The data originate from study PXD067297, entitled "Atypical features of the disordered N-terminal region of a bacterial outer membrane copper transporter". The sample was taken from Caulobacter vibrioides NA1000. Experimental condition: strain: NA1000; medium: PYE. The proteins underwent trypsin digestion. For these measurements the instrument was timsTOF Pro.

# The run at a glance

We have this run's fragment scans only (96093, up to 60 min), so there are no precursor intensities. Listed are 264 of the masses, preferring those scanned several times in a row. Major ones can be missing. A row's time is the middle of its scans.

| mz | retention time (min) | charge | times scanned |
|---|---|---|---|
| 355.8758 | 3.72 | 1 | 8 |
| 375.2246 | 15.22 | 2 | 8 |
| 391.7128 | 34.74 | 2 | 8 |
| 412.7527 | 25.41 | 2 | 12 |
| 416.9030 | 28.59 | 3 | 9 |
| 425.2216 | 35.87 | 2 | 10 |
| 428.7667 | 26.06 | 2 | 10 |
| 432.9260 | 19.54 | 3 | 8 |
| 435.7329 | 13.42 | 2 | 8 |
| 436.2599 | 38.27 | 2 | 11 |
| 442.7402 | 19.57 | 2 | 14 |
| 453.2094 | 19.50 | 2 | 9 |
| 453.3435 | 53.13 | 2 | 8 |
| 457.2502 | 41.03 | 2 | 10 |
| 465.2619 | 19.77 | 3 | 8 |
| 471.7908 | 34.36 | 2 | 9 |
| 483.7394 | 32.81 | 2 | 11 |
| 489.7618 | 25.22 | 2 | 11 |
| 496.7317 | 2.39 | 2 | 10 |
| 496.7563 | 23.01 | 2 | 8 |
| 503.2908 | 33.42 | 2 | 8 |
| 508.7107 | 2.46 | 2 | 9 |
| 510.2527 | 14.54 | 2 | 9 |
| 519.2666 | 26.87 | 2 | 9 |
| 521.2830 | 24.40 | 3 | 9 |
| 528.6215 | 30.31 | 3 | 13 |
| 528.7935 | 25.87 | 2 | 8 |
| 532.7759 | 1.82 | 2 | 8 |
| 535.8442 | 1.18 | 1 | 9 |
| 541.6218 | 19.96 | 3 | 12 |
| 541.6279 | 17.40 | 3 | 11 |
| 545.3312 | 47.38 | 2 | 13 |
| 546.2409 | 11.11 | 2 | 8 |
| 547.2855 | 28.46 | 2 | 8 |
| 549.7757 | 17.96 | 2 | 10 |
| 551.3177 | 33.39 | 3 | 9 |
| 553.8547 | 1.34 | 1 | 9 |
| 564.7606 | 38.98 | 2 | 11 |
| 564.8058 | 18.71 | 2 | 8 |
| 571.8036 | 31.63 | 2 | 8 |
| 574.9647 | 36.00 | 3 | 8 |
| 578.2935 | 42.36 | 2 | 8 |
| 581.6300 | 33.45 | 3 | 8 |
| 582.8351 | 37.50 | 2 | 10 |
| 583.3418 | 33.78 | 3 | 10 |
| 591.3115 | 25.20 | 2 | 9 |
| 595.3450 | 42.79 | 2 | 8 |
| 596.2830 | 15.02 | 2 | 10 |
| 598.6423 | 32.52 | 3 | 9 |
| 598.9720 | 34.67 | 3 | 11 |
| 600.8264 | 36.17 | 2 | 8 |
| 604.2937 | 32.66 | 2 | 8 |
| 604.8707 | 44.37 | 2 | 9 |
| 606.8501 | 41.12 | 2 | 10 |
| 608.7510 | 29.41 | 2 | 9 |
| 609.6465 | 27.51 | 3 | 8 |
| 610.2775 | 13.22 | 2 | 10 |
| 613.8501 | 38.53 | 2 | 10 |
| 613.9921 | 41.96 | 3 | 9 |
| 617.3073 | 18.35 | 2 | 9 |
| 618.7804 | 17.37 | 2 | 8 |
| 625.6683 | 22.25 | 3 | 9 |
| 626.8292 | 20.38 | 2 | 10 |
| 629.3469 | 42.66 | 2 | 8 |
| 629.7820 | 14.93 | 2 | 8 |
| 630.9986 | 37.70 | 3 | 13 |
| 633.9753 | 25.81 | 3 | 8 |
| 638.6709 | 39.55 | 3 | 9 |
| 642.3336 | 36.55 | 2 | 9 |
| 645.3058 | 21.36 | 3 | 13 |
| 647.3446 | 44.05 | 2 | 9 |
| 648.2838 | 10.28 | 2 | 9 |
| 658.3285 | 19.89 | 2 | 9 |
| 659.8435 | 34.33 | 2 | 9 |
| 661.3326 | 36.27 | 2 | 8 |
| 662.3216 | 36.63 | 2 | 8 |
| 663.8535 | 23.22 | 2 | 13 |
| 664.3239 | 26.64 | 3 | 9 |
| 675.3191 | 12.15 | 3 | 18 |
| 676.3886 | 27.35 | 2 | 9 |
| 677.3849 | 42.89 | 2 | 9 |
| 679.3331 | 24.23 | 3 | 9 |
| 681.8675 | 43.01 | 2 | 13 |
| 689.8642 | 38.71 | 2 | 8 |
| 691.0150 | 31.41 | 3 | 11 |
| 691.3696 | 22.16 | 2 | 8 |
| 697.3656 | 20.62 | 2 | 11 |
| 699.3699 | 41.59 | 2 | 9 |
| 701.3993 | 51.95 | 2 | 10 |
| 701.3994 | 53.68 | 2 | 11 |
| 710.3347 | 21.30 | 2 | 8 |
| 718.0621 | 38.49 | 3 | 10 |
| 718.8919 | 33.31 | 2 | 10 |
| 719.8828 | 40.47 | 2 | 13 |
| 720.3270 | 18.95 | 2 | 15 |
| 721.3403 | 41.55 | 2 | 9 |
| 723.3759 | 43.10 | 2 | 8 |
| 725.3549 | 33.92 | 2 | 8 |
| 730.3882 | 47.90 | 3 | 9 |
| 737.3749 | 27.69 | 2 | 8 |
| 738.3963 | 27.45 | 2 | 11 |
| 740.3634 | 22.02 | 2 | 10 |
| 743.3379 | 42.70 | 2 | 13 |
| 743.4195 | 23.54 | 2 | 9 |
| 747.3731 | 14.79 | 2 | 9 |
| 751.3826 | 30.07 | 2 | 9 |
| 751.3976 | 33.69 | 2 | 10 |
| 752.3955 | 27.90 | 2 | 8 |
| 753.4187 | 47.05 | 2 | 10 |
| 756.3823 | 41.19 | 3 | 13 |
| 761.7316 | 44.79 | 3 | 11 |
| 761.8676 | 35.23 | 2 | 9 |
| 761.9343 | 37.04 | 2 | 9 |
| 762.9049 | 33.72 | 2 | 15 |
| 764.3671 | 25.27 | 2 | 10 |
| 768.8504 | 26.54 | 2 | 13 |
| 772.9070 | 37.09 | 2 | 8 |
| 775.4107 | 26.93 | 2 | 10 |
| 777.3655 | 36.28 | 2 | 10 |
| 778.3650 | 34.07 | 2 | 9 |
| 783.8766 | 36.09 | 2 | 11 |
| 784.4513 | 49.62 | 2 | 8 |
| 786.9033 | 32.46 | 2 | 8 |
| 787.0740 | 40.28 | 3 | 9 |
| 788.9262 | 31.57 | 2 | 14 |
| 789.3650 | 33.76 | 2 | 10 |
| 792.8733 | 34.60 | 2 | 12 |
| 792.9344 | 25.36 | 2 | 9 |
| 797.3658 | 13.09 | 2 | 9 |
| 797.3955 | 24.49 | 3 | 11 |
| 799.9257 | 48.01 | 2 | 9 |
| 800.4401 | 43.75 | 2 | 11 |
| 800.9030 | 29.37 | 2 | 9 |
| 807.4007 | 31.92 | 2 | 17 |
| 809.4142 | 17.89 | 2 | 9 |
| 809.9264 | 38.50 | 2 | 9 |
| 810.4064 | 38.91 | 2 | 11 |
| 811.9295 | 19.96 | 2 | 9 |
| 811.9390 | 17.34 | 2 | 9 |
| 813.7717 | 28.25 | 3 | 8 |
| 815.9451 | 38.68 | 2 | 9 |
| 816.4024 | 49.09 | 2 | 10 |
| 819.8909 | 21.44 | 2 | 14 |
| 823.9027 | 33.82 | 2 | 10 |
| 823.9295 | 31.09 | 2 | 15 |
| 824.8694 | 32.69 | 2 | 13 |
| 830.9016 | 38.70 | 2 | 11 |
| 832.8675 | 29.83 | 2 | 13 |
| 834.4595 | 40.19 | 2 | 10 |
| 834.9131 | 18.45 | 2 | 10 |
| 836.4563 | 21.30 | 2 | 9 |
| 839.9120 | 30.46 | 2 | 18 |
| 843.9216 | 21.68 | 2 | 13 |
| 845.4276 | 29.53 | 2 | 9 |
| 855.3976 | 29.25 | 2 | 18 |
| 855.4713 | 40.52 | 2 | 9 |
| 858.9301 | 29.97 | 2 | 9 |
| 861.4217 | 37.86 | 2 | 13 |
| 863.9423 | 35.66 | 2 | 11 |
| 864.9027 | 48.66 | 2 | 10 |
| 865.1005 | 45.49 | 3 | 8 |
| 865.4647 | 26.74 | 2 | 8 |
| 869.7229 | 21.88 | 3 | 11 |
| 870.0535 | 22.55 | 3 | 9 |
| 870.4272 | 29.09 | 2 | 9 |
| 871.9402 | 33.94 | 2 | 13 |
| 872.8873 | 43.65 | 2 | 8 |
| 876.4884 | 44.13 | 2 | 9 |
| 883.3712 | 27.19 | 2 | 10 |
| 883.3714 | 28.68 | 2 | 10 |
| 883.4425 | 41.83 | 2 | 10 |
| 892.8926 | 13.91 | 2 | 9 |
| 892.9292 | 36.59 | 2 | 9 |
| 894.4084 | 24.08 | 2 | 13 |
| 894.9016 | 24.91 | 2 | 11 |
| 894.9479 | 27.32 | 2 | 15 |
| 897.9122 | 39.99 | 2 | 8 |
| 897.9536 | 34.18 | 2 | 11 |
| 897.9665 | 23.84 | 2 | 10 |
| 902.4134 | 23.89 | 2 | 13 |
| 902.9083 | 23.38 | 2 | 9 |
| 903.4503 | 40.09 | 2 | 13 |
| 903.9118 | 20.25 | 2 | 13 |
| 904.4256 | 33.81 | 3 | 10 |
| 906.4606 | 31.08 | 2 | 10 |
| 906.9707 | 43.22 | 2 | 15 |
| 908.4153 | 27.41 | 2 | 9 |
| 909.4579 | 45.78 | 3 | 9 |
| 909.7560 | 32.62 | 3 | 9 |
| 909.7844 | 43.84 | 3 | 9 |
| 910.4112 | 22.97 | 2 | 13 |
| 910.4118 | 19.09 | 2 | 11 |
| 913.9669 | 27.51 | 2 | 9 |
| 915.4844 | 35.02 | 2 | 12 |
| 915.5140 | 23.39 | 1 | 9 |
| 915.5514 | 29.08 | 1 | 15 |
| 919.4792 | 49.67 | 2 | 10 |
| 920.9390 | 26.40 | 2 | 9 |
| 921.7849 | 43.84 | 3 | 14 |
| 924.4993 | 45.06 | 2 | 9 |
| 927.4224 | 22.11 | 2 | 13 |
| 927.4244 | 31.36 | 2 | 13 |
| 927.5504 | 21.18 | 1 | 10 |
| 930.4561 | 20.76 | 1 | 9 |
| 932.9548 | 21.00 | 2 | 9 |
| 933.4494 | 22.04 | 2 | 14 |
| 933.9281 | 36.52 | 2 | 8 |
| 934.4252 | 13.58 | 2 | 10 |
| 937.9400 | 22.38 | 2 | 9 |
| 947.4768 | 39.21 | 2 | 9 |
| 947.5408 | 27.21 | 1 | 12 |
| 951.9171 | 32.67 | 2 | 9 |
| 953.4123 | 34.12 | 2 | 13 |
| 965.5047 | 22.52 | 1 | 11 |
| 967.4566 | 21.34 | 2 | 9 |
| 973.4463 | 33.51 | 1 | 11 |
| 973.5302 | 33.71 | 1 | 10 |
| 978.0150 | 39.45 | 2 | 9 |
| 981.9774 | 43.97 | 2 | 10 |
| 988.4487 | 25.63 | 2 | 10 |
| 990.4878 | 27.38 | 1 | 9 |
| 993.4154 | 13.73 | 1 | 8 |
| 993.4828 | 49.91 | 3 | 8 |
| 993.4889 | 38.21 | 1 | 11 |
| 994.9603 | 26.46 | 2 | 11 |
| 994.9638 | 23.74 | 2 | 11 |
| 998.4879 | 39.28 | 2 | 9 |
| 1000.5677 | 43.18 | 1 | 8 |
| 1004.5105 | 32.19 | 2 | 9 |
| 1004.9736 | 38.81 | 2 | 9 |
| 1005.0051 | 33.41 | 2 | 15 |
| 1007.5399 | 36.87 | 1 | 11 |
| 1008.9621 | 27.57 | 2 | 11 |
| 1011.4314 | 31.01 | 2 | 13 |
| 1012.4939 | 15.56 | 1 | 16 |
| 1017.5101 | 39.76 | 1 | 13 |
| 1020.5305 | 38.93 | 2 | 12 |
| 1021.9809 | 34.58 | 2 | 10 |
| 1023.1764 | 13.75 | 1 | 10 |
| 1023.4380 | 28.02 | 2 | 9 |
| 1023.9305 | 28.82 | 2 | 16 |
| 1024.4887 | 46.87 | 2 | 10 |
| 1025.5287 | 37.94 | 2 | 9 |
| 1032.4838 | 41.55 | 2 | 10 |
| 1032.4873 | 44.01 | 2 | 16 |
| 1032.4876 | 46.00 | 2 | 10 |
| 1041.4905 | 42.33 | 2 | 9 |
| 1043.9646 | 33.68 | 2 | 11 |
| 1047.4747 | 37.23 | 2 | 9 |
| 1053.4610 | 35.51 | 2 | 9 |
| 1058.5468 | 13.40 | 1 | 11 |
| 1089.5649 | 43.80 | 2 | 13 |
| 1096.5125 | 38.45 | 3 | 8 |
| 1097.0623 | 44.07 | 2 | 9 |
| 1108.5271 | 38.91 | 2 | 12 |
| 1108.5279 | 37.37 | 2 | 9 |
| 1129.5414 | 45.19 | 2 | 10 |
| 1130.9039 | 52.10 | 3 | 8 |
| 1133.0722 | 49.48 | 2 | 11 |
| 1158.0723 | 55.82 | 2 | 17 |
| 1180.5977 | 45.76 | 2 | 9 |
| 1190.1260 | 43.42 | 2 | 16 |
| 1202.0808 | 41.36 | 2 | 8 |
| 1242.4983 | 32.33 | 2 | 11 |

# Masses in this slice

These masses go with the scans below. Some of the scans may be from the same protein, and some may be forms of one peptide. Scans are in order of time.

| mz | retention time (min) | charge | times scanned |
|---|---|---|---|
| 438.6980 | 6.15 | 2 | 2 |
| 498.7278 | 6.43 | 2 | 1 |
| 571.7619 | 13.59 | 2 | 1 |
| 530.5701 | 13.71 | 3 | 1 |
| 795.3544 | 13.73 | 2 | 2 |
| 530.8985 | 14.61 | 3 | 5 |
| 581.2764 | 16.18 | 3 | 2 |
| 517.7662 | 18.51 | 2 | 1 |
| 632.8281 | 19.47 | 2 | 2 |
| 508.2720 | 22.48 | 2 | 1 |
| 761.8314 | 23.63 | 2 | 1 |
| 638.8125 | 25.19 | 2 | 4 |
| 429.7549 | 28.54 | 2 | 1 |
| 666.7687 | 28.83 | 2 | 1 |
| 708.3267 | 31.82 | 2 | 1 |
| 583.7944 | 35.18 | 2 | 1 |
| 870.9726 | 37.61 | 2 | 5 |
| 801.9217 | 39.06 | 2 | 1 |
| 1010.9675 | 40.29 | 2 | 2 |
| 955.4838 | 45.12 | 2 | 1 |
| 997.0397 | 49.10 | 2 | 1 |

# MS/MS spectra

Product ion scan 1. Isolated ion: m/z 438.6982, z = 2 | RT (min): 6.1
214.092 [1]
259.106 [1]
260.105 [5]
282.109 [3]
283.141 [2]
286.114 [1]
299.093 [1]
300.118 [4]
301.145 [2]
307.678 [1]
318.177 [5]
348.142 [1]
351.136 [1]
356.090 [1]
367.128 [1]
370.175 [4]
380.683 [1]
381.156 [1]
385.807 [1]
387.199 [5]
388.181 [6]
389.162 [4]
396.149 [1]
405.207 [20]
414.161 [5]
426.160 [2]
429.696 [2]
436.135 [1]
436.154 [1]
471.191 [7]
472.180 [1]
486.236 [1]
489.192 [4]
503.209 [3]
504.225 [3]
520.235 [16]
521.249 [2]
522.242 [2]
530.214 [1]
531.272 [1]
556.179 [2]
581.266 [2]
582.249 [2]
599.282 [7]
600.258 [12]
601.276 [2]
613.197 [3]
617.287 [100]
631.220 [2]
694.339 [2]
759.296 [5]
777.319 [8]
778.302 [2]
Peak annotations: 260.105 [b2], 282.109 [int. PDS-H2O], 300.118 [int. PDS], 318.177 [y3], 387.199 [y4-H2O], 388.181 [y4-NH3], 389.162 [y7^2+], 405.207 [y4], 414.161 [int. PDSN], 429.696 [precursor-H2O^2+], 472.180 [b4], 503.209 [y5-NH3], 520.235 [y5], 599.282 [y6-H2O], 600.258 [y6-NH3], 617.287 [y6], 777.319 [y7]
ID: VC[Carbamidomethyl]PDSNGK [almost certain, 99%]
Source protein: 17 kDa surface antigen (CCNA_01386, A0A0H3C987)

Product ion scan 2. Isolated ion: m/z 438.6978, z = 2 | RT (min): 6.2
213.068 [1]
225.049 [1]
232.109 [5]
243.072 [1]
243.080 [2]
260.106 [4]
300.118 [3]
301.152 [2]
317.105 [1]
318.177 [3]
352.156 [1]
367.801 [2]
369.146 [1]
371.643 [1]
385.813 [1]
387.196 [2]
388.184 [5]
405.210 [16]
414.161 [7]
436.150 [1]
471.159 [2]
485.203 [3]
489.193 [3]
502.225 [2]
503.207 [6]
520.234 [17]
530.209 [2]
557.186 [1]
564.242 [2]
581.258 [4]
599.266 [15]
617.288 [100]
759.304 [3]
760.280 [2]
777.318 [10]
Same precursor as scan 1 and at about the same time. Shared peaks include that scan's b2, y3, y4, y5, y6 and y7.
Peak annotations: 232.109 [a2], 260.106 [b2], 300.118 [int. PDS], 301.152 [y3-NH3], 318.177 [y3], 387.196 [y4-H2O], 388.184 [y4-NH3], 405.210 [y4], 414.161 [int. PDSN], 502.225 [y5-H2O], 503.207 [y5-NH3], 520.234 [y5], 617.288 [y6], 759.304 [y7-H2O], 777.318 [y7]
ID: VC[Carbamidomethyl]PDSNGK [almost certain, 99%]
Source protein: 17 kDa surface antigen (CCNA_01386, A0A0H3C987)

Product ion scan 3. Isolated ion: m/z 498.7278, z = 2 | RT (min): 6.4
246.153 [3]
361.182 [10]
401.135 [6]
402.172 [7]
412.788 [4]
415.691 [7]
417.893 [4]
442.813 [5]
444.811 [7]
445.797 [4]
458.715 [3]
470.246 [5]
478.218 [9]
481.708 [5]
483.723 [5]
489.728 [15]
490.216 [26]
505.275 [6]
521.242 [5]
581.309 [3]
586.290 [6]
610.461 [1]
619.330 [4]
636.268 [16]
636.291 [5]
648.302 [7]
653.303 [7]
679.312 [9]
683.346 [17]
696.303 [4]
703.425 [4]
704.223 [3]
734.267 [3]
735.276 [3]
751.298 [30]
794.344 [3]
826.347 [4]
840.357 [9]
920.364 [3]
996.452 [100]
Peak annotations: 246.153 [y2], 361.182 [y3], 489.728 [precursor-H2O^2+], 490.216 [precursor-NH3^2+], 521.242 [b5], 636.268 [b6], 696.303 [y6], 734.267 [b7-NH3], 751.298 [b7], 840.357 [y8], 996.452 [precursor]
ID: RSGGYDDAR [almost certain, 98%]
Source protein: 17 kDa surface antigen (CCNA_01386, A0A0H3C987)

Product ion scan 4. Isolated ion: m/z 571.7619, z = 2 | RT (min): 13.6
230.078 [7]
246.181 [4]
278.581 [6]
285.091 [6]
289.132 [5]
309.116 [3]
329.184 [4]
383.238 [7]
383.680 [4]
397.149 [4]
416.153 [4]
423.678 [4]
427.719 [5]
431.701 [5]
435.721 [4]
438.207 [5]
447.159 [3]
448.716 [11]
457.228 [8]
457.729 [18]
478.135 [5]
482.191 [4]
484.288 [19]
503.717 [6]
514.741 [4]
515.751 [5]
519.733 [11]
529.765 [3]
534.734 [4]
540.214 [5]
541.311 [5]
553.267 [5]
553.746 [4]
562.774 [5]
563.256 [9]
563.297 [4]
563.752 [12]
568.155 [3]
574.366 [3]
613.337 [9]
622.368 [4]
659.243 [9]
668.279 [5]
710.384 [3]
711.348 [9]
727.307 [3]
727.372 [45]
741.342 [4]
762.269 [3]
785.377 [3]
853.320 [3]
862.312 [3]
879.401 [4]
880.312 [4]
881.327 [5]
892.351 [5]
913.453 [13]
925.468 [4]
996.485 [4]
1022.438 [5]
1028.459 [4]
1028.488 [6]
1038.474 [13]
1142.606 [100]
Peak annotations: 230.078 [b2], 246.181 [y2], 383.238 [y3], 416.153 [b3], 448.716 [y7-NH3^2+], 457.228 [y7^2+], 484.288 [y4], 514.741 [y8^2+], 563.256 [precursor-NH3^2+], 613.337 [y5], 659.243 [b5], 727.372 [y6], 880.312 [b7-NH3], 913.453 [y7], 1028.488 [y8]
ID: NDWNETHVK [almost certain, 99%]
Source protein: TonB-dependent receptor protein (CCNA_00224, A0A0H3C698)

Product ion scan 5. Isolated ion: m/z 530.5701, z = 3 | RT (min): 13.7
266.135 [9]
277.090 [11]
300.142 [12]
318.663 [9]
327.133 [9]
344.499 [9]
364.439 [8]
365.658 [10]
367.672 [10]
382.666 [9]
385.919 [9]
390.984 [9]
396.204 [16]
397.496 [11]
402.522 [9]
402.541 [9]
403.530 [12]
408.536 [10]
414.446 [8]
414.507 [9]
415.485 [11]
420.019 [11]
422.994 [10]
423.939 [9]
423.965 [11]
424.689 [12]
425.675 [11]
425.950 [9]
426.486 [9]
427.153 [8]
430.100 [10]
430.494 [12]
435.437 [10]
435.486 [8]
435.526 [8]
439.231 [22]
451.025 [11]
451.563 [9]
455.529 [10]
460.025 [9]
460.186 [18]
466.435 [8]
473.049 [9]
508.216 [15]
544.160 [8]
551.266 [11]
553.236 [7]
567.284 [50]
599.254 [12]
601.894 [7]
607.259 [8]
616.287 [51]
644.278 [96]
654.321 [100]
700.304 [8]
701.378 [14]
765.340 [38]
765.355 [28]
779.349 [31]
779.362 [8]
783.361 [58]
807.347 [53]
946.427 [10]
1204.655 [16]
Peak annotations: 318.663 [y5-H2O^2+], 327.133 [int. YY], 439.231 [y3], 460.186 [b8-NH3^2+], 567.284 [y4], 616.287 [a6], 644.278 [b6], 654.321 [y5], 700.304 [y11-H2O^2+], 765.355 [y6-H2O], 779.349 [a7], 783.361 [y6], 807.347 [b7], 946.427 [y7]
ID: TAHNGYYESQTYR [highly likely, 90%]
Source protein: 17 kDa surface antigen (CCNA_01386, A0A0H3C987)

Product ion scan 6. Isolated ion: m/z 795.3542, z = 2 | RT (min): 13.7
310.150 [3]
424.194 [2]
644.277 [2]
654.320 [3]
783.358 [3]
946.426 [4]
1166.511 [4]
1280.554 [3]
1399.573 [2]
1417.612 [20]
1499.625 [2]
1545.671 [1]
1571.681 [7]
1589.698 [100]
The same neutral mass as scan 5, in a different charge state and at about the same time. The peaks in common include that scan's b6, y5, y6 and y7.
Peak annotations: 310.150 [b3], 424.194 [b4], 644.277 [b6], 654.320 [y5], 783.358 [y6], 946.426 [y7], 1166.511 [y9], 1280.554 [y10], 1417.612 [y11], 1589.698 [precursor]
ID: TAHNGYYESQTYR [almost certain, 99%]
Source protein: 17 kDa surface antigen (CCNA_01386, A0A0H3C987)

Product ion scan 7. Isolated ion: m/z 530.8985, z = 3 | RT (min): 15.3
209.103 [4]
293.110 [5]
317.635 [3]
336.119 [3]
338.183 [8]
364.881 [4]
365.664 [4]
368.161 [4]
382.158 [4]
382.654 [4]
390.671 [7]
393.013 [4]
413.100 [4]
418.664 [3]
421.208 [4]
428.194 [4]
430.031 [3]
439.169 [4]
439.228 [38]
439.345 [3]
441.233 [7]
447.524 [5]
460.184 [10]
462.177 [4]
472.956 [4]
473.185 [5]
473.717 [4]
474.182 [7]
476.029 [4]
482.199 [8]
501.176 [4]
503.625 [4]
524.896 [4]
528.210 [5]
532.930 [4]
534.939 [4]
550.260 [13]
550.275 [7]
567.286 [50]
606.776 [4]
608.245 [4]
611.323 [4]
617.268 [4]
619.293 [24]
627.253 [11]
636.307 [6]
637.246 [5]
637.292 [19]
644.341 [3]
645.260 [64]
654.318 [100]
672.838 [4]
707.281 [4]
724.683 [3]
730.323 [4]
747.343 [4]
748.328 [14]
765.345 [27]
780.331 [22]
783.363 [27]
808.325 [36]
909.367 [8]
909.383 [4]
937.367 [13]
Relative to scan 6, the neutral mass is about 0.98 Da heavier. The peaks in common include scan 6's y5 and y6. Shifted by that mass: scan 6's b6 to 645.260.
Peak annotations: 209.103 [int. AH], 336.119 [int. N[Deamidated]GY], 338.183 [y2], 439.228 [y3], 460.184 [b8-H2O^2+], 473.717 [y7^2+], 482.199 [b5], 524.896 [precursor-H2O^3+], 550.260 [y4-NH3], 567.286 [y4], 617.268 [a6], 627.253 [b11^2+], 636.307 [y5-H2O], 637.292 [y5-NH3], 645.260 [b6], 654.318 [y5], 765.345 [y6-H2O], 780.331 [a7], 783.363 [y6], 808.325 [b7], 909.367 [a8], 937.367 [b8]
ID: TAHN[Deamidated]GYYESQTYR [highly likely, 90%]
Source protein: 17 kDa surface antigen (CCNA_01386, A0A0H3C987)

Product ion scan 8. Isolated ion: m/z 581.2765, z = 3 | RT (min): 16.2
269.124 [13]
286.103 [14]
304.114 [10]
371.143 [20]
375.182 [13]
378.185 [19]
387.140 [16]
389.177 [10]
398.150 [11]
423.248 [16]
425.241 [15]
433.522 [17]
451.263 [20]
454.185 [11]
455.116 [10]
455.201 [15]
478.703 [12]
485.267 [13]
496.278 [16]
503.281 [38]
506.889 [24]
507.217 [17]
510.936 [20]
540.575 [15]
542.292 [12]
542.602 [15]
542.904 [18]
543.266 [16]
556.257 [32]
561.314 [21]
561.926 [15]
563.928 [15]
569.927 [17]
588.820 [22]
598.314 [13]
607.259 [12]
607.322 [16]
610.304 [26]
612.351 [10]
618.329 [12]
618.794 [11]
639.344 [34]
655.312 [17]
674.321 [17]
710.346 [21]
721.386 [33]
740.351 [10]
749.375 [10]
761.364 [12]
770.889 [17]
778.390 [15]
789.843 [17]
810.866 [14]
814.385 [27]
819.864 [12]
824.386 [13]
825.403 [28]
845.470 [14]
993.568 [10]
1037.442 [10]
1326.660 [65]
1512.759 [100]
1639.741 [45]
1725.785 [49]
Compared with scan 4, this peptide measures about 599.30 Da heavier. Shifted by that mass, divided by the ion's charge: scan 4's y2 to 845.470 (y8 here), y6 to 1326.660 (y12 here), y8^2+ to 814.385 (y14^2+ here).
Peak annotations: 398.150 [b3-H2O], 485.267 [y5-H2O], 503.281 [y5], 542.292 [y10^2+], 789.843 [b14-NH3^2+], 814.385 [y14^2+], 845.470 [y8], 1326.660 [y12]
ID: NDWNETHVKDPTTGK [highly likely, 90%]
Source protein: TonB-dependent receptor protein (CCNA_00224, A0A0H3C698)

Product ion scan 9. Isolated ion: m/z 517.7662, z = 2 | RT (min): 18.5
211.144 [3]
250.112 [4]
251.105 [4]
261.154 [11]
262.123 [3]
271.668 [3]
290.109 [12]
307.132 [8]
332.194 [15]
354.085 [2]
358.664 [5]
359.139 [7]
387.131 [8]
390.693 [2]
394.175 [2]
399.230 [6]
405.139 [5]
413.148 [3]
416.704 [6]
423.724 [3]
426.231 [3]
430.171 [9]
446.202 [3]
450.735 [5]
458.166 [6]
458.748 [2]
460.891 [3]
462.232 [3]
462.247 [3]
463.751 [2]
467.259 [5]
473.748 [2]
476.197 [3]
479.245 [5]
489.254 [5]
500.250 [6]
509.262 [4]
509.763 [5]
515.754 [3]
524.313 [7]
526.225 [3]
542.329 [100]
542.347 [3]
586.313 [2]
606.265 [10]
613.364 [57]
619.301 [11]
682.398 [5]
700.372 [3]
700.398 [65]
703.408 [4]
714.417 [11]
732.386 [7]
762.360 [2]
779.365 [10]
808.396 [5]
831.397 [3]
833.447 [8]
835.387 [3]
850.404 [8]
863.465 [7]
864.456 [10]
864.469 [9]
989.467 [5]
Peak annotations: 211.144 [int. PL], 261.154 [y3], 271.668 [y6^2+], 332.194 [y4], 405.139 [b4-NH3], 423.724 [y9-NH3^2+], 489.254 [y10^2+], 509.262 [precursor-NH3^2+], 509.763 [precursor-NH3^2+ iso1], 542.329 [y6], 613.364 [y7], 682.398 [y8-H2O], 700.398 [y8], 831.397 [b9], 863.465 [y9]
ID: GNYSAPLAGGK [almost certain, 99%]
Source protein: TonB-dependent receptor protein (CCNA_00224, A0A0H3C698)

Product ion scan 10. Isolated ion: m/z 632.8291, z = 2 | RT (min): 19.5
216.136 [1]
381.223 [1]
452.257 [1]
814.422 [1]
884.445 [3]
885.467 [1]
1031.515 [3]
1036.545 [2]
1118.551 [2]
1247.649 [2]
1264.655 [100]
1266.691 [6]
Peak annotations: 216.136 [y2-H2O], 452.257 [y4], 884.445 [b8], 1031.515 [b9], 1036.545 [y9], 1118.551 [b10], 1264.655 [precursor]
ID: VEELRGEAFSK [highly likely, 90%]
Source protein: TonB-dependent receptor protein (CCNA_00224, A0A0H3C698)

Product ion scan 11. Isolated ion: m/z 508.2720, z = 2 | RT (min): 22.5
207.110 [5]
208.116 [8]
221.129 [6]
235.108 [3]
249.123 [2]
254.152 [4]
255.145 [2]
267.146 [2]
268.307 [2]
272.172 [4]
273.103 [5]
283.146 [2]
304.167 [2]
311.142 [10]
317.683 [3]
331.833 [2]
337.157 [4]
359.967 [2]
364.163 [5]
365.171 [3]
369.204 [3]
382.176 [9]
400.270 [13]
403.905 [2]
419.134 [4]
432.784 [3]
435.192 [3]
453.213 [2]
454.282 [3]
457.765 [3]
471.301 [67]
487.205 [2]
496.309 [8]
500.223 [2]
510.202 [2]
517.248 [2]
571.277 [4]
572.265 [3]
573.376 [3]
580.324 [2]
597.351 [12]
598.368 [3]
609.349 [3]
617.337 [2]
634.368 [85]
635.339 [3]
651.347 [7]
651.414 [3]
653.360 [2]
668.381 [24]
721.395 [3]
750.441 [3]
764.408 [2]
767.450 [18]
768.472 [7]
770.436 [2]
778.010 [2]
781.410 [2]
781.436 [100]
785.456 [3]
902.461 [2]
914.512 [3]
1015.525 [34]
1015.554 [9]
Peak annotations: 207.110 [a2], 235.108 [b2], 255.145 [y2-NH3], 272.172 [y2], 283.146 [int. FY-CO], 311.142 [int. FY], 364.163 [b3-H2O], 382.176 [b3], 400.270 [y3], 454.282 [y4-NH3], 471.301 [y4], 617.337 [y5-NH3], 634.368 [y5], 764.408 [y6-NH3], 781.436 [y6]
ID: SFFYAKPR [almost certain, 99%]
Source protein: TonB-dependent receptor protein (CCNA_00224, A0A0H3C698)

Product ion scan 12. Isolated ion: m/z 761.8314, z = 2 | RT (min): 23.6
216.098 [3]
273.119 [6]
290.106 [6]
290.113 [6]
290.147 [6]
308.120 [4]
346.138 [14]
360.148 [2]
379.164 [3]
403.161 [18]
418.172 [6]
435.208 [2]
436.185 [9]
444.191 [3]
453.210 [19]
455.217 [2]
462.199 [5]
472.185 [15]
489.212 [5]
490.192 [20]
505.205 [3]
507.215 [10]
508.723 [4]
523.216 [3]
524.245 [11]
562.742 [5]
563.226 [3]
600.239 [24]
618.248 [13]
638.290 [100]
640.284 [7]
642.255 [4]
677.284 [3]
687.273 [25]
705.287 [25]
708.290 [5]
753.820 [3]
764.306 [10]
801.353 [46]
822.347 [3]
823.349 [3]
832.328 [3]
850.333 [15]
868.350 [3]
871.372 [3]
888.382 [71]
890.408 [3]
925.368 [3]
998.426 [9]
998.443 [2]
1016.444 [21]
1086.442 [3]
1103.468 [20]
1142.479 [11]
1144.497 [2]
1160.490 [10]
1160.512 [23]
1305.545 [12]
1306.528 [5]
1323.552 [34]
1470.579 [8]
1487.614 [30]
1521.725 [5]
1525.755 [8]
Peak annotations: 216.098 [int. SQ], 273.119 [y2-NH3], 290.147 [y2], 346.138 [b3-NH3], 360.148 [int. GSQS], 403.161 [b4-NH3], 436.185 [y3-NH3], 453.210 [y3], 489.212 [b5-H2O], 490.192 [b5-NH3], 507.215 [b5], 508.723 [y9^2+], 524.245 [y4], 618.248 [b6-NH3], 638.290 [y6], 705.287 [b7-NH3], 801.353 [y7], 868.350 [b8-NH3], 871.372 [y8-NH3], 888.382 [y8], 925.368 [b9-NH3], 998.426 [y9-H2O], 1016.444 [y9], 1086.442 [y10-NH3], 1103.468 [y10], 1142.479 [y11-H2O], 1160.490 [y11], 1305.545 [y12-H2O], 1306.528 [y12-NH3], 1323.552 [y12]
ID: QAYGSQSYGGAYDR [almost certain, 99%]
Source protein: 17 kDa surface antigen (CCNA_01386, A0A0H3C987)

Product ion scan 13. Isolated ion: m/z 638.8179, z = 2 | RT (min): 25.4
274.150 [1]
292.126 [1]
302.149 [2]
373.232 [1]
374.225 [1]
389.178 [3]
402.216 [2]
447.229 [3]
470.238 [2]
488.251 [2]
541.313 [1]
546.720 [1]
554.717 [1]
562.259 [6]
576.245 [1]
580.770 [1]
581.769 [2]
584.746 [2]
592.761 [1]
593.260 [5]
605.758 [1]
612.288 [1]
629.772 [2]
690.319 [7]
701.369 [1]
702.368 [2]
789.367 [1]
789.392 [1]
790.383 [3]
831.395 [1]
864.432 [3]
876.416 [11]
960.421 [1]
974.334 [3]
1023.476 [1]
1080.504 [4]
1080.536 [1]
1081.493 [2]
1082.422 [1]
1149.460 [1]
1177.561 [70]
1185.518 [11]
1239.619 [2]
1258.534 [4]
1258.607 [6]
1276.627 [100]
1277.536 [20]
Peak annotations: 302.149 [int. PGF], 447.229 [y5], 470.238 [b5-H2O], 488.251 [b5], 562.259 [y6], 580.770 [y12-NH3^2+], 690.319 [y7], 789.392 [y8], 876.416 [y9], 1023.476 [y10], 1080.504 [y11], 1177.561 [y12], 1276.627 [precursor]
ID: VPGFSVQDGSGAR [almost certain, 99%]
Source protein: TonB-dependent receptor protein (CCNA_00224, A0A0H3C698)

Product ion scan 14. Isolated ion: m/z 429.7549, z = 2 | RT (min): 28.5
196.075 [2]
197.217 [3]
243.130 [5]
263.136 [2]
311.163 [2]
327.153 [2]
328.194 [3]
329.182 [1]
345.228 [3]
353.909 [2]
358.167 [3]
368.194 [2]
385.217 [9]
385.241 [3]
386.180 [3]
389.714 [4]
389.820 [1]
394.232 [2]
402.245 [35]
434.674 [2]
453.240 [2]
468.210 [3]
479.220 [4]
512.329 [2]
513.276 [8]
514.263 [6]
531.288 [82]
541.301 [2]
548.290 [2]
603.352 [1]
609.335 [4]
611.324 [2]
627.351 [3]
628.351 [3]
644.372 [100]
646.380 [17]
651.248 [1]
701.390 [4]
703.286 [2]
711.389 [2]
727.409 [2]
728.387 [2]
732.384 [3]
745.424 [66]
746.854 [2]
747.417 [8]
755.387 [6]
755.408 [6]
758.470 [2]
Peak annotations: 328.194 [y3-NH3], 345.228 [y3], 385.217 [y4-NH3], 402.245 [y4], 513.276 [y5-H2O], 514.263 [y5-NH3], 531.288 [y5], 627.351 [y6-NH3], 644.372 [y6], 727.409 [y7-H2O], 728.387 [y7-NH3], 745.424 [y7]
ID: LTLEGGLR [almost certain, 99%]
Source protein: TonB-dependent receptor protein (CCNA_00224, A0A0H3C698)

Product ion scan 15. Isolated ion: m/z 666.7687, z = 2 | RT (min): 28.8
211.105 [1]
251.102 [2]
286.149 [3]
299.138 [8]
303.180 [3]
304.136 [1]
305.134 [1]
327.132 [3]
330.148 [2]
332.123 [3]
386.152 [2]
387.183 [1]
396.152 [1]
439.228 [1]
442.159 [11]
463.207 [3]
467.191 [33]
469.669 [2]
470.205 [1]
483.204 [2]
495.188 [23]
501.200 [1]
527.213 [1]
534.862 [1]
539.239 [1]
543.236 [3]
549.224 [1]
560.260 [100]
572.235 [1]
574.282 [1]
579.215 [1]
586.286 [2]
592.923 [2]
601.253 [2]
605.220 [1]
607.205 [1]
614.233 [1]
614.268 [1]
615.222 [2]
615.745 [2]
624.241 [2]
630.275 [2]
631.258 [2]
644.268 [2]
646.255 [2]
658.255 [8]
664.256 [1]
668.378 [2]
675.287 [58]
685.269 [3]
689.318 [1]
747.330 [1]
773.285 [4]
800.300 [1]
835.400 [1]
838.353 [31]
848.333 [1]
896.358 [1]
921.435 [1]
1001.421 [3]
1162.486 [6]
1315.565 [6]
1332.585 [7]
Peak annotations: 286.149 [y2-NH3], 299.138 [int. YY-CO], 303.180 [y2], 327.132 [int. YY], 332.123 [b3], 386.152 [int. PC[Carbamidomethyl]Q], 442.159 [int. YYD], 463.207 [y3], 467.191 [a4], 495.188 [b4], 543.236 [y4-NH3], 560.260 [y4], 658.255 [b5], 675.287 [y5], 773.285 [b6], 838.353 [y6], 1001.421 [y7]
ID: [Gln->pyro-Glu]-QGYYYDPC[Carbamidomethyl]QR [almost certain, 99%]
Source protein: 17 kDa surface antigen (CCNA_01386, A0A0H3C987)

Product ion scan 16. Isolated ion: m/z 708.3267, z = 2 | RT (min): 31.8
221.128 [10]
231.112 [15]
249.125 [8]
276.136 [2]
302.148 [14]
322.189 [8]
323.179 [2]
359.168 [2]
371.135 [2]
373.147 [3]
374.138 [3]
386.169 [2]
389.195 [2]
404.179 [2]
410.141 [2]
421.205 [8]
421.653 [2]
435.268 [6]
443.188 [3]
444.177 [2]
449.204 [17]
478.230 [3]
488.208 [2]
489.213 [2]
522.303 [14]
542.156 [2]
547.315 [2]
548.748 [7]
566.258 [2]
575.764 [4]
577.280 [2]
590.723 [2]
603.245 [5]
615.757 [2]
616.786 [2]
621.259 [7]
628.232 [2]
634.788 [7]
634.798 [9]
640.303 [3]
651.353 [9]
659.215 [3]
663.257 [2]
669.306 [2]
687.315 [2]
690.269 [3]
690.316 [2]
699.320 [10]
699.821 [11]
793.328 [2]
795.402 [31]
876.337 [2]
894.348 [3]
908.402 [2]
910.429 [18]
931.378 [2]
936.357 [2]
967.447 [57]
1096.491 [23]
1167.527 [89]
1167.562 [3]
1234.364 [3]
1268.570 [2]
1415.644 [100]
Peak annotations: 221.128 [a2], 231.112 [b2-H2O], 249.125 [b2], 302.148 [b3-H2O], 322.189 [y2], 389.195 [y7-H2O^2+], 421.205 [a4], 435.268 [y3], 449.204 [b4], 488.208 [b5-H2O], 522.303 [y4], 548.748 [y10^2+], 575.764 [y11-NH3^2+], 603.245 [b6-H2O], 621.259 [b6], 634.788 [y12^2+], 651.353 [y5], 690.269 [b7-H2O], 699.320 [precursor-H2O^2+], 699.821 [precursor-NH3^2+], 795.402 [y7], 876.337 [b9-H2O], 894.348 [b9], 910.429 [y8], 967.447 [y9], 1096.491 [y10], 1167.527 [y11], 1268.570 [y12], 1415.644 [precursor]
ID: FTAEGDSGESIFR [almost certain, 99%]
Source protein: TonB-dependent receptor protein (CCNA_00224, A0A0H3C698)

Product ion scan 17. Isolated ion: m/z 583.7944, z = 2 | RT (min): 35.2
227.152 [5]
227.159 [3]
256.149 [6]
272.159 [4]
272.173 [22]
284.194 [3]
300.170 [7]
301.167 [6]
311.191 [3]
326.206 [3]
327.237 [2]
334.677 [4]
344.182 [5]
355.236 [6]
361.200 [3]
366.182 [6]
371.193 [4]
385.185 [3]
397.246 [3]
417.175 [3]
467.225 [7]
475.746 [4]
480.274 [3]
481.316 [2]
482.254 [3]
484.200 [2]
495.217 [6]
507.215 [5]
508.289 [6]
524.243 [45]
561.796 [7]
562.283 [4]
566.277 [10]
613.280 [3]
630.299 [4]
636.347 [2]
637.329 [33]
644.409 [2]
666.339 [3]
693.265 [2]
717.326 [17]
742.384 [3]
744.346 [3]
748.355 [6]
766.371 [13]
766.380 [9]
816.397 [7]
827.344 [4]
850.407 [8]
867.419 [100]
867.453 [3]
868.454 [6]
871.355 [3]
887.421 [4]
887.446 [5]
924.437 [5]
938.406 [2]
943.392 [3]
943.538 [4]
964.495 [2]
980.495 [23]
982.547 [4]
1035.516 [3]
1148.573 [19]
Peak annotations: 272.173 [a2], 300.170 [b2], 344.182 [int. ITE], 467.225 [y3], 507.215 [y4-NH3], 524.243 [y4], 637.329 [y5], 748.355 [y6-H2O], 766.371 [y6], 867.419 [y7], 980.495 [y8]
ID: WITEIGYER [almost certain, 99%]
Source protein: TonB-dependent receptor protein (CCNA_00224, A0A0H3C698)

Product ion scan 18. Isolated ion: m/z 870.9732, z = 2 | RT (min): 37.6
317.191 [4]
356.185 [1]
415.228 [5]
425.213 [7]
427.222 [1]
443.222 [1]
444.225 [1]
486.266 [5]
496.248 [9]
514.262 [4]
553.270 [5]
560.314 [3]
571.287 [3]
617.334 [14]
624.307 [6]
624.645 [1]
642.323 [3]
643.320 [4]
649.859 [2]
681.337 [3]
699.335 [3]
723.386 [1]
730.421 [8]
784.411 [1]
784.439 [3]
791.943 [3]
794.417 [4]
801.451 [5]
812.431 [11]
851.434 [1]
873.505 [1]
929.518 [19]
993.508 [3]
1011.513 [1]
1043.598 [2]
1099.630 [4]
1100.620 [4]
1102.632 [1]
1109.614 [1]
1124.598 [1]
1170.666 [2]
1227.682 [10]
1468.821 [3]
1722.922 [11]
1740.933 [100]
Peak annotations: 317.191 [y3], 415.228 [a6], 425.213 [b6-H2O], 443.222 [b6], 486.266 [a7], 496.248 [b7-H2O], 514.262 [b7], 553.270 [b8-H2O], 560.314 [y6], 571.287 [b8], 617.334 [y7], 624.307 [b9-H2O], 642.323 [b9], 649.859 [y16^2+], 681.337 [b10-H2O], 699.335 [b10], 730.421 [y8], 784.439 [y9-NH3], 791.943 [y20^2+], 794.417 [b11-H2O], 801.451 [y9], 812.431 [b11], 851.434 [b12-H2O], 929.518 [y11], 993.508 [b14-H2O], 1011.513 [b14], 1099.630 [y13], 1124.598 [b15], 1170.666 [y14], 1227.682 [y15], 1468.821 [y18], 1740.933 [precursor]
ID: GTGGGLAGAGIGAAIGSGVAAR [almost certain, 99%]
Source protein: 17 kDa surface antigen (CCNA_01386, A0A0H3C987)

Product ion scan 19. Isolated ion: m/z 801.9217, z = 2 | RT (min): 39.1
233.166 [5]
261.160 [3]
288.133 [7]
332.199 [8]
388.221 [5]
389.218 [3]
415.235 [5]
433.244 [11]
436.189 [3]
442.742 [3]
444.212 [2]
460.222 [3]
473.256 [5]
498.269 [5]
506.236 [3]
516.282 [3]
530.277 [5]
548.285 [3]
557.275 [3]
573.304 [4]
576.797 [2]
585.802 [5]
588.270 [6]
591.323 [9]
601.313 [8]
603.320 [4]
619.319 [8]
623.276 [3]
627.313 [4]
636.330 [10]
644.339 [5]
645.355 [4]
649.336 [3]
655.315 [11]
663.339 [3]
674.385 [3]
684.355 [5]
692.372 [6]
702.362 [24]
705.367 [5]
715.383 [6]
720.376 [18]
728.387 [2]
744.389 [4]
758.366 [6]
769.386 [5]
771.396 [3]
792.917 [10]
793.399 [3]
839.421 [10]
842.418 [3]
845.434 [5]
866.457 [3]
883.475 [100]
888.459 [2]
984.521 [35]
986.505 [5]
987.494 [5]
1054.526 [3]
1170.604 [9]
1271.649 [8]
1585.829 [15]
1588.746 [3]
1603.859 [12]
Peak annotations: 233.166 [a2], 261.160 [b2], 288.133 [int. TW], 332.199 [b3], 415.235 [b4-H2O], 433.244 [b4], 460.222 [int. ATWT], 576.797 [y10-H2O^2+], 585.802 [y10^2+], 601.313 [b5-H2O], 619.319 [b5], 627.313 [y5-NH3], 636.330 [y11^2+], 644.339 [y5], 663.339 [y12-NH3^2+], 692.372 [a6], 702.362 [b6-H2O], 715.383 [y6], 720.376 [b6], 728.387 [y13^2+], 769.386 [y7-NH3], 792.917 [precursor-H2O^2+], 793.399 [precursor-NH3^2+], 866.457 [y8-NH3], 883.475 [y8], 888.459 [b8], 984.521 [y9], 1170.604 [y10], 1271.649 [y11]
ID: FLATWTPAANNQLR [almost certain, 99%]
Source protein: TonB-dependent receptor protein (CCNA_00224, A0A0H3C698)

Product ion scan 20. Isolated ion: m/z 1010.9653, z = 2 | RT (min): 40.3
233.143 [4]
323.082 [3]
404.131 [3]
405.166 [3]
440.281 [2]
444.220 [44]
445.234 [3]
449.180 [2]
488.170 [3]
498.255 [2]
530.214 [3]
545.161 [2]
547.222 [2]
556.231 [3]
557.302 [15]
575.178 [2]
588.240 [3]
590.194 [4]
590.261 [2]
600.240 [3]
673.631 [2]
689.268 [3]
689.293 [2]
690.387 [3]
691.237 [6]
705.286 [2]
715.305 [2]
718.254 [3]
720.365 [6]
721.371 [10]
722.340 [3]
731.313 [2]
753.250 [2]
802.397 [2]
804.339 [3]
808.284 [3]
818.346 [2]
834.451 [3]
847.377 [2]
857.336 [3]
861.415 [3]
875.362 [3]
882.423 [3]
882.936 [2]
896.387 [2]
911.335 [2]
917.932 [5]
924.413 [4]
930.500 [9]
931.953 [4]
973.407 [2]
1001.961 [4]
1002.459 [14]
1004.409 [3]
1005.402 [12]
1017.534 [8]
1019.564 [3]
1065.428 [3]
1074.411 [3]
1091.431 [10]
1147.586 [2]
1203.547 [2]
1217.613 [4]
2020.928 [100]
Peak annotations: 444.220 [y4], 557.302 [y5], 590.194 [b6], 691.237 [b7], 720.365 [y6], 857.336 [b9-H2O], 875.362 [b9], 882.423 [y16^2+], 917.932 [y17^2+], 930.500 [y8], 1001.961 [precursor-H2O^2+], 1002.459 [precursor-NH3^2+], 1004.409 [b10], 1017.534 [y9], 1074.411 [b11-NH3], 1091.431 [b11], 1217.613 [y11], 2020.928 [precursor]
ID: ADAN[Deamidated]GC[Carbamidomethyl]TLAESPIYLPDGR [highly likely, 95%]
Source protein: 17 kDa surface antigen (CCNA_01386, A0A0H3C987)

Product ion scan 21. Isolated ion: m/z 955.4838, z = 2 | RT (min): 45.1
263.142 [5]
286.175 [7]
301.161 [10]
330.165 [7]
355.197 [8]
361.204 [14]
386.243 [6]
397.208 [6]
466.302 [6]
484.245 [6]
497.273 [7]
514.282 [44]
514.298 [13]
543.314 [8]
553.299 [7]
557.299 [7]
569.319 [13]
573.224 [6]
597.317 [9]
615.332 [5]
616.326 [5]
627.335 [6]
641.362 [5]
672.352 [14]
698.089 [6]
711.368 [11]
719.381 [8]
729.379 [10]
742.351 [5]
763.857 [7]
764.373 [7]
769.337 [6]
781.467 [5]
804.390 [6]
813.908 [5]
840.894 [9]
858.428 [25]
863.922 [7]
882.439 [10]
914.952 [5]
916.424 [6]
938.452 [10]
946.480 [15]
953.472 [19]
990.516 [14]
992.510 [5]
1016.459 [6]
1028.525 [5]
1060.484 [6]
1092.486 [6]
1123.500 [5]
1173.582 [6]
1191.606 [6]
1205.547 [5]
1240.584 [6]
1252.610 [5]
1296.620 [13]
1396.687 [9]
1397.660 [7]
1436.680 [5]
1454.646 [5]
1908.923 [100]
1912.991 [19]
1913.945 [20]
Peak annotations: 286.175 [b3], 330.165 [int. TVE], 361.204 [y3], 514.282 [b5], 597.317 [b6-H2O], 615.332 [b6], 672.352 [b7], 711.368 [b8-H2O], 719.381 [y6], 729.379 [b8], 804.390 [y15-NH3^2+], 858.428 [b9], 882.439 [y7], 946.480 [precursor-H2O^2+], 953.472 [y8], 1028.525 [b11], 1173.582 [b12-H2O], 1191.606 [b12], 1396.687 [y13], 1436.680 [b14]
ID: AITVETGGEVAYNMLDVK [almost certain, 99%]
Source protein: TonB-dependent receptor protein (CCNA_00224, A0A0H3C698)

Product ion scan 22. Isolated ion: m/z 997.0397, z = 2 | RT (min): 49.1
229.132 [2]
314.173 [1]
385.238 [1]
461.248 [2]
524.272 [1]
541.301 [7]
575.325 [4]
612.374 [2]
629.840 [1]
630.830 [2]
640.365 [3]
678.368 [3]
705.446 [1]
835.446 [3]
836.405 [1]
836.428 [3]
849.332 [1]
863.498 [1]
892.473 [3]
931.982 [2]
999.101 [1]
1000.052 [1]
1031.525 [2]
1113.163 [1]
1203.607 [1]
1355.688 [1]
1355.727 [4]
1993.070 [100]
Peak annotations: 575.325 [y5], 863.498 [b9], 931.982 [y19-NH3^2+], 1031.525 [y10], 1993.070 [precursor]
ID: LPLPGNLSAVGNIGDATLDR [about even, 60%]; something unlisted [about even, 40%]
Source protein: TonB-dependent receptor protein (CCNA_00224, A0A0H3C698), if the peptide is right

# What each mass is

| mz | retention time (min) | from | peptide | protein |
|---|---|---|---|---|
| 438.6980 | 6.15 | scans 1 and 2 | VC[Carbamidomethyl]PDSNGK | 17 kDa surface antigen (A0A0H3C987) |
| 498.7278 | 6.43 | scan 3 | RSGGYDDAR | 17 kDa surface antigen (A0A0H3C987) |
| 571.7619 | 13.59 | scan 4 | NDWNETHVK | TonB-dependent receptor protein (A0A0H3C698) |
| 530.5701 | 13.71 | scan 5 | TAHNGYYESQTYR | 17 kDa surface antigen (A0A0H3C987) |
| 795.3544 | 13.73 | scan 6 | TAHNGYYESQTYR | 17 kDa surface antigen (A0A0H3C987) |
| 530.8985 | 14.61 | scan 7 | TAHN[Deamidated]GYYESQTYR | 17 kDa surface antigen (A0A0H3C987) |
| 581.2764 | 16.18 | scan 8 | NDWNETHVKDPTTGK | TonB-dependent receptor protein (A0A0H3C698) |
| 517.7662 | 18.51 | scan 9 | GNYSAPLAGGK | TonB-dependent receptor protein (A0A0H3C698) |
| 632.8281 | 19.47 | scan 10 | VEELRGEAFSK | TonB-dependent receptor protein (A0A0H3C698) |
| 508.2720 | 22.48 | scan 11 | SFFYAKPR | TonB-dependent receptor protein (A0A0H3C698) |
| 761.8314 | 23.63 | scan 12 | QAYGSQSYGGAYDR | 17 kDa surface antigen (A0A0H3C987) |
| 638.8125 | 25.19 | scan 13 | VPGFSVQDGSGAR | TonB-dependent receptor protein (A0A0H3C698) |
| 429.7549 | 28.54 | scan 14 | LTLEGGLR | TonB-dependent receptor protein (A0A0H3C698) |
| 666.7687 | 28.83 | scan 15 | [Gln->pyro-Glu]-QGYYYDPC[Carbamidomethyl]QR | 17 kDa surface antigen (A0A0H3C987) |
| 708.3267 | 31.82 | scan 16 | FTAEGDSGESIFR | TonB-dependent receptor protein (A0A0H3C698) |
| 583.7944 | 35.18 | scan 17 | WITEIGYER | TonB-dependent receptor protein (A0A0H3C698) |
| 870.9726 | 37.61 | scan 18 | GTGGGLAGAGIGAAIGSGVAAR | 17 kDa surface antigen (A0A0H3C987) |
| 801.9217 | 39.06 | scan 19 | FLATWTPAANNQLR | TonB-dependent receptor protein (A0A0H3C698) |
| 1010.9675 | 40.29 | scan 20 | ADAN[Deamidated]GC[Carbamidomethyl]TLAESPIYLPDGR | 17 kDa surface antigen (A0A0H3C987) |
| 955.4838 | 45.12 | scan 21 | AITVETGGEVAYNMLDVK | TonB-dependent receptor protein (A0A0H3C698) |
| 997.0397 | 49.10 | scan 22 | LPLPGNLSAVGNIGDATLDR (uncertain) | TonB-dependent receptor protein (A0A0H3C698), if the peptide is right |

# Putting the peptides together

- Scans 1, 2, 3, 5, 6, 7, 12, 15, 18 and 20: 7 peptides of 17 kDa surface antigen (CCNA_01386, A0A0H3C987). These scans cover residues 36-59, 65-86, 124-144, 175-193 and 201-208 of its 213 residues.
- Scans 4, 8, 9, 10, 11, 13, 14, 16, 17, 19 and 21: 11 peptides of TonB-dependent receptor protein (CCNA_00224, A0A0H3C698). These scans cover residues 64-76, 223-233, 316-328, 338-355, 374-384, 393-400, 417-438, 477-485 and 551-565 of its 681 residues. Scan 22 may belong here too.